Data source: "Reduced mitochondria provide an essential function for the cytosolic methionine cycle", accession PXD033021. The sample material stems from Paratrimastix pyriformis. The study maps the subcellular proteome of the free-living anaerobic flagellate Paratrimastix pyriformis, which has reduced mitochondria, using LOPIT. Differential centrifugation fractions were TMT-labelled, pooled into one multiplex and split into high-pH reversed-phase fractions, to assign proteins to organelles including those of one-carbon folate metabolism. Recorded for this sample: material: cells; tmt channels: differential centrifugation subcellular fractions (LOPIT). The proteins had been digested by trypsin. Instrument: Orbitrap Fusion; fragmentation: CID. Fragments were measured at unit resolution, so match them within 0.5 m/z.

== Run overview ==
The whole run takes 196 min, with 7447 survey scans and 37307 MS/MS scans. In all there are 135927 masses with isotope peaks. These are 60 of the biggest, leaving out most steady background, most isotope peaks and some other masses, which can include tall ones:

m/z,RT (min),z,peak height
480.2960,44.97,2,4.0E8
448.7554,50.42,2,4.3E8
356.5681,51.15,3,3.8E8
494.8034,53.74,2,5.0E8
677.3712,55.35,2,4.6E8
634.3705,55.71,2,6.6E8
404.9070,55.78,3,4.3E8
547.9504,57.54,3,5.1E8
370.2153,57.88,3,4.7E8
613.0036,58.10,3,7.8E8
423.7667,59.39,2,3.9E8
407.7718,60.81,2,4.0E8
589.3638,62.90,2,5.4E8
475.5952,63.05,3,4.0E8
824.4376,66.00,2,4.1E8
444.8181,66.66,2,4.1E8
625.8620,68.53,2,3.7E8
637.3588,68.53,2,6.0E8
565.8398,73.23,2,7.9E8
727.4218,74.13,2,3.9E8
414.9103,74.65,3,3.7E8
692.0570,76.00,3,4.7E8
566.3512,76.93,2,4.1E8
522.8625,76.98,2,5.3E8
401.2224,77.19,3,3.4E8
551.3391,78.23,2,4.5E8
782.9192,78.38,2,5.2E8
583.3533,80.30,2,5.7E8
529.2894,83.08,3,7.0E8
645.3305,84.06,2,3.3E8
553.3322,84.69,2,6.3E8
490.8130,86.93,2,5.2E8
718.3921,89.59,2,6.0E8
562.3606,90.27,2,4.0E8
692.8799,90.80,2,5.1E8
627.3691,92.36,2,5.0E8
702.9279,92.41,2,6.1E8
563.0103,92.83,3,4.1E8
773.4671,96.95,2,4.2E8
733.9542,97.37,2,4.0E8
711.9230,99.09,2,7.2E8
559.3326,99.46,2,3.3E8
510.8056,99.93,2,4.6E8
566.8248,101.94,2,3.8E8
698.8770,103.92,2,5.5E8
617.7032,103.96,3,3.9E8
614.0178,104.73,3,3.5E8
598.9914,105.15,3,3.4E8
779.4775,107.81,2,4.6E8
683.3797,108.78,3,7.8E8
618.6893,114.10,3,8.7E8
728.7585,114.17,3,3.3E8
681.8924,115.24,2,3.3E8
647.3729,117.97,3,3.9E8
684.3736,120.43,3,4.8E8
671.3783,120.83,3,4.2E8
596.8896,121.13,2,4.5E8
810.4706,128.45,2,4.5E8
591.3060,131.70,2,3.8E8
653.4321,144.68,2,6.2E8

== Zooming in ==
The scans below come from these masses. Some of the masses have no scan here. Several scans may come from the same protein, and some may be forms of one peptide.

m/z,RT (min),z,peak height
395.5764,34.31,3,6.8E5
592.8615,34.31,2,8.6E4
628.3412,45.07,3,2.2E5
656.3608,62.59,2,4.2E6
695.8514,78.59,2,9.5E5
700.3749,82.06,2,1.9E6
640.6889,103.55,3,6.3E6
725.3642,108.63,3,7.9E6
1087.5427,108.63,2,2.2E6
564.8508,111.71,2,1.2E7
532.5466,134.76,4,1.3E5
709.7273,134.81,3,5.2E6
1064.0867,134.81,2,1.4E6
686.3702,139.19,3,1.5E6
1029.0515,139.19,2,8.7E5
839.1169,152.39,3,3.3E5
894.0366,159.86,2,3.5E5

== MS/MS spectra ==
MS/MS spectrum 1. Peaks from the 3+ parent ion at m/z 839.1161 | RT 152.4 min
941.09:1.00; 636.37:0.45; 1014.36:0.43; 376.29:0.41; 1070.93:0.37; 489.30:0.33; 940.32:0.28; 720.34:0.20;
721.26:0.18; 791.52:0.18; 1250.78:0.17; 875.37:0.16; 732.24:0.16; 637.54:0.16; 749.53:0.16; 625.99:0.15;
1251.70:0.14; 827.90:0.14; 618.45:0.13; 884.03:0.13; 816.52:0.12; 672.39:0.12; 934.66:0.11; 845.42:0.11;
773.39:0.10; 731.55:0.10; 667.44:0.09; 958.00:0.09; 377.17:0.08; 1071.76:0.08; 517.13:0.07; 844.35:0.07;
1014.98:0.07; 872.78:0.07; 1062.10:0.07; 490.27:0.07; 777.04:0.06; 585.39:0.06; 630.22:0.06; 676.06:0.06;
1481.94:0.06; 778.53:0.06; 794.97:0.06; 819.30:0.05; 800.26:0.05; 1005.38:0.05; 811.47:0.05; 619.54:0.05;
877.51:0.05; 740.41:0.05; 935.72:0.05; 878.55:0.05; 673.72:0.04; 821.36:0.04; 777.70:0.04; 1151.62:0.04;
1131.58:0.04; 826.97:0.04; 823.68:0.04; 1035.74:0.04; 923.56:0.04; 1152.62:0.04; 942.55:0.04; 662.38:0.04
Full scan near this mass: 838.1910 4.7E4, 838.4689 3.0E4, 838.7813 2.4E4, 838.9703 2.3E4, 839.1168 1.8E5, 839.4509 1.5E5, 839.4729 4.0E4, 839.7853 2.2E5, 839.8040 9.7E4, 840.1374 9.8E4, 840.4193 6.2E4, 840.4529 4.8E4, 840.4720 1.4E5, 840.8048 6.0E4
Sequence: [+229.1629]-GFLDDTDSAVTETGQLFLK[+229.1629]
Confidence: very strong
Interpreted peaks: 376.29 y(1) | 377.17 y(1) iso1 | 489.30 y(2) | 490.27 y(2) iso1 | 618.45 y(3)-H2O | 619.54 y(3)-H2O iso1 | 625.99 b(10)++ | 636.37 y(3) | 637.54 y(3) iso1 | 662.38 b(4) | 667.44 b(11)-H2O++ | 731.55 y(4)-H2O | 749.53 y(4) | 791.52 b(13)++ | 877.51 y(5) | 884.03 b(15)++ | 934.66 y(6) | 935.72 y(6) iso1 | 940.32 b(16)++ | 1014.36 b(17)++ | 1035.74 y(7) | 1070.93 b(18)++ | 1151.62 b(9) | 1152.62 b(9) iso1 | 1250.78 b(10) | 1251.70 b(10) iso1

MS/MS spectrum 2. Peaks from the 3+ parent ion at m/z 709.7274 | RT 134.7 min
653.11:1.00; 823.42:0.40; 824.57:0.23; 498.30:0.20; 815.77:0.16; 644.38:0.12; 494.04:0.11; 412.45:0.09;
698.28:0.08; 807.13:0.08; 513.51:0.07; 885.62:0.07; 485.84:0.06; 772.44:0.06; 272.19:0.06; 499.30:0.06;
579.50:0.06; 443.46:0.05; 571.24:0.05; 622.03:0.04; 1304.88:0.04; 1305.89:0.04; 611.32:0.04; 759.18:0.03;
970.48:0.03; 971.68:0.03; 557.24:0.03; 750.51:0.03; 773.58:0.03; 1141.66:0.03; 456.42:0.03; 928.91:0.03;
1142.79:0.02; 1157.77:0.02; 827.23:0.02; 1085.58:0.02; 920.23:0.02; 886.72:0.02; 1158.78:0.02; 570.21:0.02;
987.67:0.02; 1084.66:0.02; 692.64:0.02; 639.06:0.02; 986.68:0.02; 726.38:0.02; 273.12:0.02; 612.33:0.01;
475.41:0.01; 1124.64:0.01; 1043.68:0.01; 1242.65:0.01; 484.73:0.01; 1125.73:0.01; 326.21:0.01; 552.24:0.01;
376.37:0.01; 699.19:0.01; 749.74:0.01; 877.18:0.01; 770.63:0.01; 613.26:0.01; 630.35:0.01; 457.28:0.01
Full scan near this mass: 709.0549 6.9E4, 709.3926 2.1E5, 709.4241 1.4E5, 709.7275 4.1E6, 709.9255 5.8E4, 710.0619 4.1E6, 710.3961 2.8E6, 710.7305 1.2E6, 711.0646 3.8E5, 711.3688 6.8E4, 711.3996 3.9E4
Sequence: [+229.1629]-IITSQLTGNFPDLPEPR
Confidence: very strong
Interpreted peaks: 272.19 y(2) | 412.45 y(7)++ | 456.42 b(2) | 457.28 b(2) iso1 | 485.84 y(8)++ | 494.04 b(7)++ | 498.30 y(4) | 499.30 y(4) iso1 | 557.24 b(3) | 571.24 y(10)++ | 579.50 b(9)++ | 611.32 y(5) | 612.33 y(5) iso1 | 622.03 y(11)++ | 644.38 b(4) | 653.11 b(10)++ | 772.44 b(5) | 773.58 b(5) iso1 | 815.77 b(13)++ | 823.42 y(7) | 824.57 y(7) iso1 | 885.62 b(6) | 886.72 b(6) iso1 | 970.48 y(8) | 1141.66 y(10) | 1142.79 y(10) iso1 | 1157.77 b(9) | 1158.78 b(9) iso1 | 1242.65 y(11) | 1304.88 b(10) | 1305.89 b(10) iso1

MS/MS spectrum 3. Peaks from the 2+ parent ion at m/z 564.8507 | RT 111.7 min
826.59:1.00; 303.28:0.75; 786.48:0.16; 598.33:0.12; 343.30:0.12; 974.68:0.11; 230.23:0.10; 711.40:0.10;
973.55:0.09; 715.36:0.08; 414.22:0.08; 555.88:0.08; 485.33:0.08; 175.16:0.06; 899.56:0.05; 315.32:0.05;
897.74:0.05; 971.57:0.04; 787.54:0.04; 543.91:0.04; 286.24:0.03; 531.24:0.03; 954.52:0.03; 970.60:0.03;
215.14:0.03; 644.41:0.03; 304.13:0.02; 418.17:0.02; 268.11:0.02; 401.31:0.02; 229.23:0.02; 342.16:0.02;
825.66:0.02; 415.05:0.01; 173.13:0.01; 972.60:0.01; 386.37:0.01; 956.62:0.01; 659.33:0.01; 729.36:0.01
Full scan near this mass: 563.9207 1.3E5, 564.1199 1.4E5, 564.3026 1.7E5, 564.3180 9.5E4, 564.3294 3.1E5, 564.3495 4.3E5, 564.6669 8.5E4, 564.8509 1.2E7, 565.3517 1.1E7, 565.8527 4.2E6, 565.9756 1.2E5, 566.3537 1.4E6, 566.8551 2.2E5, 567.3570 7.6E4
Sequence: [+229.1629]-LAALLDAGR
Confidence: very strong
Interpreted peaks: 175.16 y(1) | 215.14 y(2)-NH3 | 286.24 y(3)-NH3 | 303.28 y(3) | 315.32 a(1) | 343.30 b(1) | 414.22 b(2) | 415.05 b(2) iso1 | 418.17 y(4) | 485.33 b(3) | 531.24 y(5) | 555.88 parent-H2O++ | 598.33 b(4) | 644.41 y(6) | 711.40 b(5) | 715.36 y(7) | 786.48 y(8) | 787.54 y(8) iso1 | 826.59 b(6) | 897.74 b(7) | 954.52 b(8)

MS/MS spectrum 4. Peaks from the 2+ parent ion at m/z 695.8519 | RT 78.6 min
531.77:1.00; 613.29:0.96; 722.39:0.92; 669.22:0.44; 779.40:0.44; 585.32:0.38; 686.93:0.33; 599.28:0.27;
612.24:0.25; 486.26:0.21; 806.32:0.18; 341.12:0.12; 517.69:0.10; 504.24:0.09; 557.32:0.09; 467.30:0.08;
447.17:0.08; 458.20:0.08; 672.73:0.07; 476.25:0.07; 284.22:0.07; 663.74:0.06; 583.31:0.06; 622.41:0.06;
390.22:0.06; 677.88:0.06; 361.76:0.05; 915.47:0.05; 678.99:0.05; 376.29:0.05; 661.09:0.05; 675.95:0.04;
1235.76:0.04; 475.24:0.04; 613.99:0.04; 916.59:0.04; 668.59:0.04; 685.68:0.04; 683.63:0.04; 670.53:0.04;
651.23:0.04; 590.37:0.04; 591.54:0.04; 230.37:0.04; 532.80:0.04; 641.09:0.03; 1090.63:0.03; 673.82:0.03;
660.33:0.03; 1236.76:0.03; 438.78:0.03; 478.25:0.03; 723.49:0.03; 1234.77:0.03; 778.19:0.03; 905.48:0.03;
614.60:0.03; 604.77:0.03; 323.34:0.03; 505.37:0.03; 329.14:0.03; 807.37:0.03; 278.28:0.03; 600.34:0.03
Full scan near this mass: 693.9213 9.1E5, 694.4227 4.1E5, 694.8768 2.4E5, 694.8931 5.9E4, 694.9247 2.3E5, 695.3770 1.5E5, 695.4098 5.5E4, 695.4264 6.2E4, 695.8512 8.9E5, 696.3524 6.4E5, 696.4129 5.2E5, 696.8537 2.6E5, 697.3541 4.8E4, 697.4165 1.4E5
Sequence: [+229.1629]-AGQVHGPGEYF
Confidence: very strong
Interpreted peaks: 329.14 y(2) | 341.12 b(2)-NH3 | 486.26 b(3) | 517.69 y(9)++ | 531.77 b(9)++ | 557.32 a(4) | 585.32 b(4) | 612.24 y(5) | 613.29 b(10)++ | 651.23 y(6)-H2O | 669.22 y(6) | 686.93 parent-H2O++ | 722.39 b(5) | 723.49 b(5) iso1 | 779.40 b(6) | 806.32 y(7) | 807.37 y(7) iso1 | 915.47 b(8)-H2O

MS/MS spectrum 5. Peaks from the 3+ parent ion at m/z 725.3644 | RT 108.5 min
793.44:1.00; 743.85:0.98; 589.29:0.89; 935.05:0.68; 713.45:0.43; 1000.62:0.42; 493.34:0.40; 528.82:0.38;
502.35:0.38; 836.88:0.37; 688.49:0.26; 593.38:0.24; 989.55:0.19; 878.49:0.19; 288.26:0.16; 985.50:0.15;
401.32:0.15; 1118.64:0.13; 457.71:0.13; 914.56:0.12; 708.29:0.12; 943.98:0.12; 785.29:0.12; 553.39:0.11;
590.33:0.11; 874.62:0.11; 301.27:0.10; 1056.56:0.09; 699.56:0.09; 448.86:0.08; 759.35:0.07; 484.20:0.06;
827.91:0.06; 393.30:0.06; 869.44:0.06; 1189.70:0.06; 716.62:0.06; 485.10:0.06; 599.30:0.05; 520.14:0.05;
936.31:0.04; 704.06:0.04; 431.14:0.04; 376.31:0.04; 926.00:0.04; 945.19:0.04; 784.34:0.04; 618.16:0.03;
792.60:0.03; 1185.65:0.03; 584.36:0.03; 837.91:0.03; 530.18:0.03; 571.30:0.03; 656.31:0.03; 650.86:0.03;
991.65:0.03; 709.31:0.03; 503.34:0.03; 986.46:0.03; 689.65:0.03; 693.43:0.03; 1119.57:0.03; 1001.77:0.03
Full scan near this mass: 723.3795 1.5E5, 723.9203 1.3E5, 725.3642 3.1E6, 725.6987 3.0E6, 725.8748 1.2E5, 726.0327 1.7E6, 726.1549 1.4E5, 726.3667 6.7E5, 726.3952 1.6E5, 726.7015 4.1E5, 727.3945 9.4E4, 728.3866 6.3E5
Sequence: [+229.1629]-APSNGEEAAEDDAVSTLLR
Confidence: very strong
Interpreted peaks: 288.26 y(2) | 301.27 b(1) | 401.32 y(3) | 457.71 b(7)++ | 493.34 b(8)++ | 502.35 y(4) | 503.34 y(4) iso1 | 528.82 b(9)++ | 584.36 b(10)-H2O++ | 589.29 y(5) | 590.33 y(5) iso1 | 593.38 b(10)++ | 599.30 b(4) | 650.86 b(11)++ | 656.31 b(5) | 688.49 y(6) | 689.65 y(6) iso1 | 699.56 b(12)-H2O++ | 708.29 b(12)++ | 743.85 b(13)++ | 784.34 b(14)-H2O++ | 785.29 b(6) | 793.44 b(14)++ | 827.91 b(15)-H2O++ | 836.88 b(15)++ | 874.62 y(8) | 878.49 b(16)-H2O++ | 914.56 b(7) | 935.05 b(17)-H2O++ | 943.98 b(17)++ | 985.50 b(8) | 986.46 b(8) iso1 | 989.55 y(9) | 991.65 b(18)-H2O++ | 1000.62 b(18)++ | 1056.56 b(9) | 1118.64 y(10) | 1119.57 y(10) iso1 | 1185.65 b(10) | 1189.70 y(11)

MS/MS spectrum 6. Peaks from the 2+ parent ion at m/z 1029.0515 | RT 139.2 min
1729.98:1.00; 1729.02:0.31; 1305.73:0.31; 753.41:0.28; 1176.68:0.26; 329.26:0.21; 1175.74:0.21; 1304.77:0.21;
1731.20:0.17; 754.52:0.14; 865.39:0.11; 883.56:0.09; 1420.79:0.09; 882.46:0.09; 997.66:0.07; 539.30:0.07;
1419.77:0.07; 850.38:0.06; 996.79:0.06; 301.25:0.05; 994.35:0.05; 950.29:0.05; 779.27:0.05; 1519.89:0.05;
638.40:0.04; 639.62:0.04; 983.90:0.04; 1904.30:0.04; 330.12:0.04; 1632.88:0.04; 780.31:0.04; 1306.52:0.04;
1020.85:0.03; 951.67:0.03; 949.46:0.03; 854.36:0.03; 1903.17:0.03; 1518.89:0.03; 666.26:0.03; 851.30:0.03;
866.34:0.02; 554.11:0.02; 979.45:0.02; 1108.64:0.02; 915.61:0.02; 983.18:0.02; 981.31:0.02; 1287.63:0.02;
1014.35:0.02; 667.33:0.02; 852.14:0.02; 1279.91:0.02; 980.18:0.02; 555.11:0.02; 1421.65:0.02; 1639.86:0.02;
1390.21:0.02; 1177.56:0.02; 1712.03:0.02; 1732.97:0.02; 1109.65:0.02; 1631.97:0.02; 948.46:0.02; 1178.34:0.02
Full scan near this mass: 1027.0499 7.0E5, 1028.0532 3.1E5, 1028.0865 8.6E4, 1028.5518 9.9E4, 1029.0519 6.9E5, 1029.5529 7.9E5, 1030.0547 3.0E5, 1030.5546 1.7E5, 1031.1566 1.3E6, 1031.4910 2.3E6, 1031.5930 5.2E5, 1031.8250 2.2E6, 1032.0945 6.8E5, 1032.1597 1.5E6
Sequence: [+229.1629]-VPLVDEPEVALC[+57.0215]SPFR
Confidence: very strong
Interpreted peaks: 301.25 a(1) | 329.26 b(1) | 539.30 b(3) | 638.40 b(4) | 666.26 y(5) | 753.41 b(5) | 754.52 b(5) iso1 | 779.27 y(6) | 850.38 y(7) | 851.30 y(7) iso1 | 854.36 a(6) | 865.39 y(15)++ or b(6)-NH3 | 882.46 b(6) | 949.46 y(8) | 951.67 a(7) | 979.45 b(7) | 1108.64 b(8) | 1109.65 b(8) iso1 | 1175.74 y(10) | 1287.63 y(11)-NH3 | 1304.77 y(11) | 1419.77 y(12) | 1729.02 y(15)

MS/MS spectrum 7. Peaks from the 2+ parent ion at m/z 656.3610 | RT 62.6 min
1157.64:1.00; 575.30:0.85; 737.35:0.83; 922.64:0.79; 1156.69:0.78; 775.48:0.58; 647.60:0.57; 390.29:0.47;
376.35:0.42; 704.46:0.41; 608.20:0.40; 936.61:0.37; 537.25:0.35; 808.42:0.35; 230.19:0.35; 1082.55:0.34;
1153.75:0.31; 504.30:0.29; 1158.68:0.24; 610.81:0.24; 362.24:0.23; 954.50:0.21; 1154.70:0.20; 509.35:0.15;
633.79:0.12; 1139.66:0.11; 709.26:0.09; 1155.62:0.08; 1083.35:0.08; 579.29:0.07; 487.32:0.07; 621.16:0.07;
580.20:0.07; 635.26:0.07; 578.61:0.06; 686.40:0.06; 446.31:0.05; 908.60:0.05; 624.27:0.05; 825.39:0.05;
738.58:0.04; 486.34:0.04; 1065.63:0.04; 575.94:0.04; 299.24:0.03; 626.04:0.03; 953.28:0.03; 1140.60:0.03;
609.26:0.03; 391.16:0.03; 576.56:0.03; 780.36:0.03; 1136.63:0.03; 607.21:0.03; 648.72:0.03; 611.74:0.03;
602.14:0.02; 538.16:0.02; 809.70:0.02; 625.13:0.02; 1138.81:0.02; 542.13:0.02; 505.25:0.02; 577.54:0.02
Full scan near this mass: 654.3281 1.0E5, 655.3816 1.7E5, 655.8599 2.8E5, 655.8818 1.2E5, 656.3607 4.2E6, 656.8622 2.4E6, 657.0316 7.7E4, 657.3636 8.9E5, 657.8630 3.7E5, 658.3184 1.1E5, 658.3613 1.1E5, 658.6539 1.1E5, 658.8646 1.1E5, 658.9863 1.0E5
Sequence: [+229.1629]-C[+57.0215]FAEAQK[+229.1629]
Confidence: very strong
Interpreted peaks: 362.24 a(1) | 376.35 y(1) | 390.29 b(1) | 391.16 b(1) iso1 | 486.34 y(2)-H2O | 487.32 y(2)-NH3 | 504.30 y(2) | 505.25 y(2) iso1 | 509.35 a(2) | 537.25 b(2) | 538.16 b(2) iso1 | 575.30 y(3) | 608.20 b(3) | 609.26 b(3) iso1 | 647.60 parent-H2O++ | 686.40 y(4)-H2O | 704.46 y(4) | 709.26 a(4) | 737.35 b(4) | 775.48 y(5) | 808.42 b(5) | 922.64 y(6) | 936.61 b(6)

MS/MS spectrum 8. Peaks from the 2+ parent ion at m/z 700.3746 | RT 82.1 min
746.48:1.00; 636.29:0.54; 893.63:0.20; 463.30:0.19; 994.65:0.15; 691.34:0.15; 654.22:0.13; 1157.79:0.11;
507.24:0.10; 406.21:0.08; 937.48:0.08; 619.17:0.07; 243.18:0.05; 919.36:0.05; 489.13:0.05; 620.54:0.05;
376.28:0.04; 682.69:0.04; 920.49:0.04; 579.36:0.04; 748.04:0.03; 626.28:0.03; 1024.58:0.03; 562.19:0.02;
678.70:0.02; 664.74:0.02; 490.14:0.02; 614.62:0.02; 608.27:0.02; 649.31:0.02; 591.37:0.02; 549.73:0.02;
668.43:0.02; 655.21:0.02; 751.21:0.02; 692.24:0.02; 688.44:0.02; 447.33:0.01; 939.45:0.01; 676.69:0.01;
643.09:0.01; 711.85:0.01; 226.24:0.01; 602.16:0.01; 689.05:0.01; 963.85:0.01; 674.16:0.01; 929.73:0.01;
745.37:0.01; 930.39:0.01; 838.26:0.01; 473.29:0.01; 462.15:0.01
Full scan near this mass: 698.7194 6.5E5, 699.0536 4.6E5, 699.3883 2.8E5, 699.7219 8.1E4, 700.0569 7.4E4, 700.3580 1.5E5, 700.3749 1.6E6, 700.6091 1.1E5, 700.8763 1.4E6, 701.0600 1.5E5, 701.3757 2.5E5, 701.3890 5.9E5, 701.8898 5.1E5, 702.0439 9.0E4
Sequence: NQYTFPSVSK[+229.1629]
Confidence: very strong
Interpreted peaks: 243.18 b(2) | 376.28 y(1) | 406.21 b(3) | 463.30 y(2) | 507.24 b(4) | 579.36 y(8)++ | 626.28 a(5) | 636.29 b(5)-H2O | 649.31 y(4) | 654.22 b(5) | 655.21 b(5) iso1 | 691.34 parent-H2O++ | 746.48 y(5) | 893.63 y(6) | 919.36 b(8)-H2O | 937.48 b(8) | 994.65 y(7) | 1024.58 b(9) | 1157.79 y(8)

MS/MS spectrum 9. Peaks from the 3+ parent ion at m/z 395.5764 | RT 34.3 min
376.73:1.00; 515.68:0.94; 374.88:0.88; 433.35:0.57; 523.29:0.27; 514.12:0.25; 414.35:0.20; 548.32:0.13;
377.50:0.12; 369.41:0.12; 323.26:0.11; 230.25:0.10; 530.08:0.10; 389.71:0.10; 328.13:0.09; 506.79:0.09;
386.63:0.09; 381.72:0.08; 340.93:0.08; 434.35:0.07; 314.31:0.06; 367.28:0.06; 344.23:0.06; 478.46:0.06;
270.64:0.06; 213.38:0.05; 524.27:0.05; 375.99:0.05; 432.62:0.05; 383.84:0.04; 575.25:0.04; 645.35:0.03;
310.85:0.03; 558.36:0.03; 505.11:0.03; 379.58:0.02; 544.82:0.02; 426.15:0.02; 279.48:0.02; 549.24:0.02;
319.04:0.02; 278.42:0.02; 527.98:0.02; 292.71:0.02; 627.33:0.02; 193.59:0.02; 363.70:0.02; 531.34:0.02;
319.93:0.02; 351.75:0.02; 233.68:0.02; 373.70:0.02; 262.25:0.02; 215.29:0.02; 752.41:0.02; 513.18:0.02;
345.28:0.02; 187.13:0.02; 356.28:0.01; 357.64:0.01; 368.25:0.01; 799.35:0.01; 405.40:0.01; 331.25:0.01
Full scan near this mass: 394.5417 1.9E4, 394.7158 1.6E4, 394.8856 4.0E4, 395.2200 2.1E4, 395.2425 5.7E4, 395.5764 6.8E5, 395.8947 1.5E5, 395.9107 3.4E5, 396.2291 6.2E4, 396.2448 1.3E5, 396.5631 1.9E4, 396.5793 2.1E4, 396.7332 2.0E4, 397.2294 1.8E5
Sequence: [+229.1629]-RPGPDGK[+229.1629]
Confidence: very strong
Interpreted peaks: 323.26 y(4)++ | 376.73 b(5)++ or y(1) | 386.63 b(1) | 389.71 parent-H2O+++ | 433.35 y(2) | 434.35 y(2) iso1 | 548.32 y(3) | 549.24 y(3) iso1

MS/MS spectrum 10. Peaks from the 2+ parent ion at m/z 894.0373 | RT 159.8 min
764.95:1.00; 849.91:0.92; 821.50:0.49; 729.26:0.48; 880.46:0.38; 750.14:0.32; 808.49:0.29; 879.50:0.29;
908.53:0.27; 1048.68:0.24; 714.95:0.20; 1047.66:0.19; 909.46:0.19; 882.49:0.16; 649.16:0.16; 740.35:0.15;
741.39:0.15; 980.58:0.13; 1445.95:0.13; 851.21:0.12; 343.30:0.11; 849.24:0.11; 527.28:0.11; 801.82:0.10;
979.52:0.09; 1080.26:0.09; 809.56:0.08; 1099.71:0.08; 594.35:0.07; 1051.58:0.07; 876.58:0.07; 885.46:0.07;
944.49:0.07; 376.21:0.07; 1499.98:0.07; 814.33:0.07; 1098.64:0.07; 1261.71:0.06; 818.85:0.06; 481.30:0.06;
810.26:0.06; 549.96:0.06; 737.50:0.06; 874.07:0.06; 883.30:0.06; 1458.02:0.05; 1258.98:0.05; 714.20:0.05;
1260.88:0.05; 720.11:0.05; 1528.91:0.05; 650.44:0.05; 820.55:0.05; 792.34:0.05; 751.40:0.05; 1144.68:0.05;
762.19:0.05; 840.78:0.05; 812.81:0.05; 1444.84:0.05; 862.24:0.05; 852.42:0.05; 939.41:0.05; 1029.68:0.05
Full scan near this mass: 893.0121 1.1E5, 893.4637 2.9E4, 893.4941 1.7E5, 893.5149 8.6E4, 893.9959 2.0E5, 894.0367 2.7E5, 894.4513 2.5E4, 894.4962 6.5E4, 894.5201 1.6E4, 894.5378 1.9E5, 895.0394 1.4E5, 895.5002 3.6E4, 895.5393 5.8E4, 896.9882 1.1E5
Sequence: [+229.1629]-LPSPLAAPAPLQAALQ
Confidence: moderate
Interpreted peaks: 343.30 b(1) | 527.28 b(3) | 737.50 b(5) | 740.35 y(7) | 808.49 b(6) | 809.56 b(6) iso1 | 879.50 b(7) | 908.53 y(9) | 909.46 y(9) iso1 | 979.52 y(10) | 1029.68 b(9)-H2O | 1047.66 b(9) | 1144.68 b(10) | 1444.84 y(15) | 1499.98 a(14)

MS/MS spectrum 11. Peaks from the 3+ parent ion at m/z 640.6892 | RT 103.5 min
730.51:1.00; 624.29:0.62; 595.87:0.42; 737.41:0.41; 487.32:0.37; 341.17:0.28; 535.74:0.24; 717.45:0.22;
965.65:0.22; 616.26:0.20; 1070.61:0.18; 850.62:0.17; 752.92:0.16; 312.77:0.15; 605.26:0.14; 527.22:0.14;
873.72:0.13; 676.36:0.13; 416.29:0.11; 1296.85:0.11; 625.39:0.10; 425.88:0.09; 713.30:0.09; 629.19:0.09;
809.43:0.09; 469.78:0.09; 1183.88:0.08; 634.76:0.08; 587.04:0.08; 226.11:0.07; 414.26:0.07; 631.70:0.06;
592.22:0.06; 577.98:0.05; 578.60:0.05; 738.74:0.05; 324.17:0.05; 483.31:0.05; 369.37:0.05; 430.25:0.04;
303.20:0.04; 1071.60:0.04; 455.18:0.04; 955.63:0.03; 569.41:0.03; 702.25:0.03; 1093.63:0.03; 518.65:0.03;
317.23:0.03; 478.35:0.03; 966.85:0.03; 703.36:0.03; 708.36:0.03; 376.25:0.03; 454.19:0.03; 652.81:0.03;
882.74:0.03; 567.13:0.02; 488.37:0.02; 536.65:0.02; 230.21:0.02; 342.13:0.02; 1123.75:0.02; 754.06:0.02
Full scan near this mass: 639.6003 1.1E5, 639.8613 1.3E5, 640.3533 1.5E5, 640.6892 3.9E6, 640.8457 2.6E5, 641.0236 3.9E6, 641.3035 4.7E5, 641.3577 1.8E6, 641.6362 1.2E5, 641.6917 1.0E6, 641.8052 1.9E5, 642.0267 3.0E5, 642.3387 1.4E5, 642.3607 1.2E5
Sequence: [+229.1629]-SLGENPQDIIHAIQR
Confidence: very strong
Interpreted peaks: 303.20 y(2) | 312.77 y(5)++ | 317.23 b(1) | 369.37 y(6)++ | 416.29 y(3) | 425.88 y(7)++ | 430.25 b(2) | 478.35 b(7)++ | 483.31 y(8)++ | 487.32 y(4) or b(3) | 535.74 b(8)++ or y(14)+++ | 595.87 y(10)++ | 616.26 b(4) | 624.29 y(5) | 625.39 y(5) iso1 | 634.76 parent-H2O+++ | 652.81 y(11)++ | 713.30 b(5)-NH3 | 717.45 y(12)++ or b(11)++ | 730.51 b(5) | 737.41 y(6) | 752.92 b(12)++ | 809.43 b(13)++ or b(6)-H2O | 850.62 y(7) | 873.72 b(14)++ | 955.63 b(7) | 965.65 y(8) | 1070.61 b(8) | 1071.60 b(8) iso1 | 1093.63 y(9) | 1183.88 b(9) | 1296.85 b(10)

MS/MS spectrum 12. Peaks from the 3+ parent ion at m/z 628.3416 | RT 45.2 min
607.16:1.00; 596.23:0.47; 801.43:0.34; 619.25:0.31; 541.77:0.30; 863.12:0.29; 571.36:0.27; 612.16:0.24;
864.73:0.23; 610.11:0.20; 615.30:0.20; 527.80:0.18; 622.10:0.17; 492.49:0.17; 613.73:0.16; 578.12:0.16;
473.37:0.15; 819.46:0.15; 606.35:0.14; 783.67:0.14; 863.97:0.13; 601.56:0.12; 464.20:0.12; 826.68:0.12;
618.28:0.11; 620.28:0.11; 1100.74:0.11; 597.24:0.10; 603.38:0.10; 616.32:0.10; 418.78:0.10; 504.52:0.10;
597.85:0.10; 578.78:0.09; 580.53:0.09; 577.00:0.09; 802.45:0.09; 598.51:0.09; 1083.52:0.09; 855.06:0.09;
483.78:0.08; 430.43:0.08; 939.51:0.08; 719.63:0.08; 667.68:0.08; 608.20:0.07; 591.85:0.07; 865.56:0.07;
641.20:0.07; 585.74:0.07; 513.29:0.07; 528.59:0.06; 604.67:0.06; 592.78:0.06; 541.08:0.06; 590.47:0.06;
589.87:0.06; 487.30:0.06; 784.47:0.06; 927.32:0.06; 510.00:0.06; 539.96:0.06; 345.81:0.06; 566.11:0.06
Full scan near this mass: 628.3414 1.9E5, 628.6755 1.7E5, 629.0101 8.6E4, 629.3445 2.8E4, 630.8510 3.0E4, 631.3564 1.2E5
Sequence: [+229.1629]-HSRPEFVPTSAQAAR
Confidence: very strong
Interpreted peaks: 418.78 b(5)++ | 492.49 b(6)++ | 541.77 b(7)++ | 590.47 b(8)++ | 603.38 y(6) | 641.20 b(9)++ | 801.43 y(8) | 802.45 y(8) iso1 | 819.46 b(13)++ or b(5)-NH3 | 855.06 b(14)++

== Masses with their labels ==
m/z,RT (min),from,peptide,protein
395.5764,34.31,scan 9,[+229.1629]-RPGPDGK[+229.1629],RING-type domain-containing protein (A0ABQ8UUW8)
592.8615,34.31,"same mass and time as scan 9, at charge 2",[+229.1629]-RPGPDGK[+229.1629],RING-type domain-containing protein (A0ABQ8UUW8)
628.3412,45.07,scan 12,[+229.1629]-HSRPEFVPTSAQAAR,RING-type domain-containing protein (A0ABQ8UUW8)
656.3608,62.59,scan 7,[+229.1629]-C[+57.0215]FAEAQK[+229.1629],RING-type domain-containing protein (A0ABQ8UUW8)
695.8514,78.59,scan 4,[+229.1629]-AGQVHGPGEYF,RING-type domain-containing protein (A0ABQ8UUW8)
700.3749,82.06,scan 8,NQYTFPSVSK[+229.1629],RING-type domain-containing protein (A0ABQ8UUW8)
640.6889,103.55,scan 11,[+229.1629]-SLGENPQDIIHAIQR,RING-type domain-containing protein (A0ABQ8UUW8)
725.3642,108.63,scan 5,[+229.1629]-APSNGEEAAEDDAVSTLLR,RING-type domain-containing protein (A0ABQ8UUW8)
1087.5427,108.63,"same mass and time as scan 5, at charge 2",[+229.1629]-APSNGEEAAEDDAVSTLLR,RING-type domain-containing protein (A0ABQ8UUW8)
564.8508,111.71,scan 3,[+229.1629]-LAALLDAGR,RING-type domain-containing protein (A0ABQ8UUW8)
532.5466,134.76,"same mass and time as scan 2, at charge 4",[+229.1629]-IITSQLTGNFPDLPEPR,RING-type domain-containing protein (A0ABQ8UUW8)
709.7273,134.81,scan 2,[+229.1629]-IITSQLTGNFPDLPEPR,RING-type domain-containing protein (A0ABQ8UUW8)
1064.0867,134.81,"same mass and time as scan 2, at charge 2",[+229.1629]-IITSQLTGNFPDLPEPR,RING-type domain-containing protein (A0ABQ8UUW8)
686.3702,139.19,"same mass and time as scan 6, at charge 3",[+229.1629]-VPLVDEPEVALC[+57.0215]SPFR,RING-type domain-containing protein (A0ABQ8UUW8)
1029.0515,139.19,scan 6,[+229.1629]-VPLVDEPEVALC[+57.0215]SPFR,RING-type domain-containing protein (A0ABQ8UUW8)
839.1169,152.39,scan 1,[+229.1629]-GFLDDTDSAVTETGQLFLK[+229.1629],RING-type domain-containing protein (A0ABQ8UUW8)
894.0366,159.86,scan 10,[+229.1629]-LPSPLAAPAPLQAALQ (uncertain),"RING-type domain-containing protein (A0ABQ8UUW8), if the peptide is right"

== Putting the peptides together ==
- Scans 1, 2, 3, 4, 5, 6, 7, 8, 9, 11 and 12: 11 peptides of RING-type domain-containing protein (PAPYR_2627, A0ABQ8UUW8). These scans cover residues 172-186, 625-639, 663-678, 706-724, 752-760, 802-808, 1072-1090, 1151-1167, 1183-1192, 1616-1622 and 1693-1703 of its 2011 residues. Scan 10 may belong here too.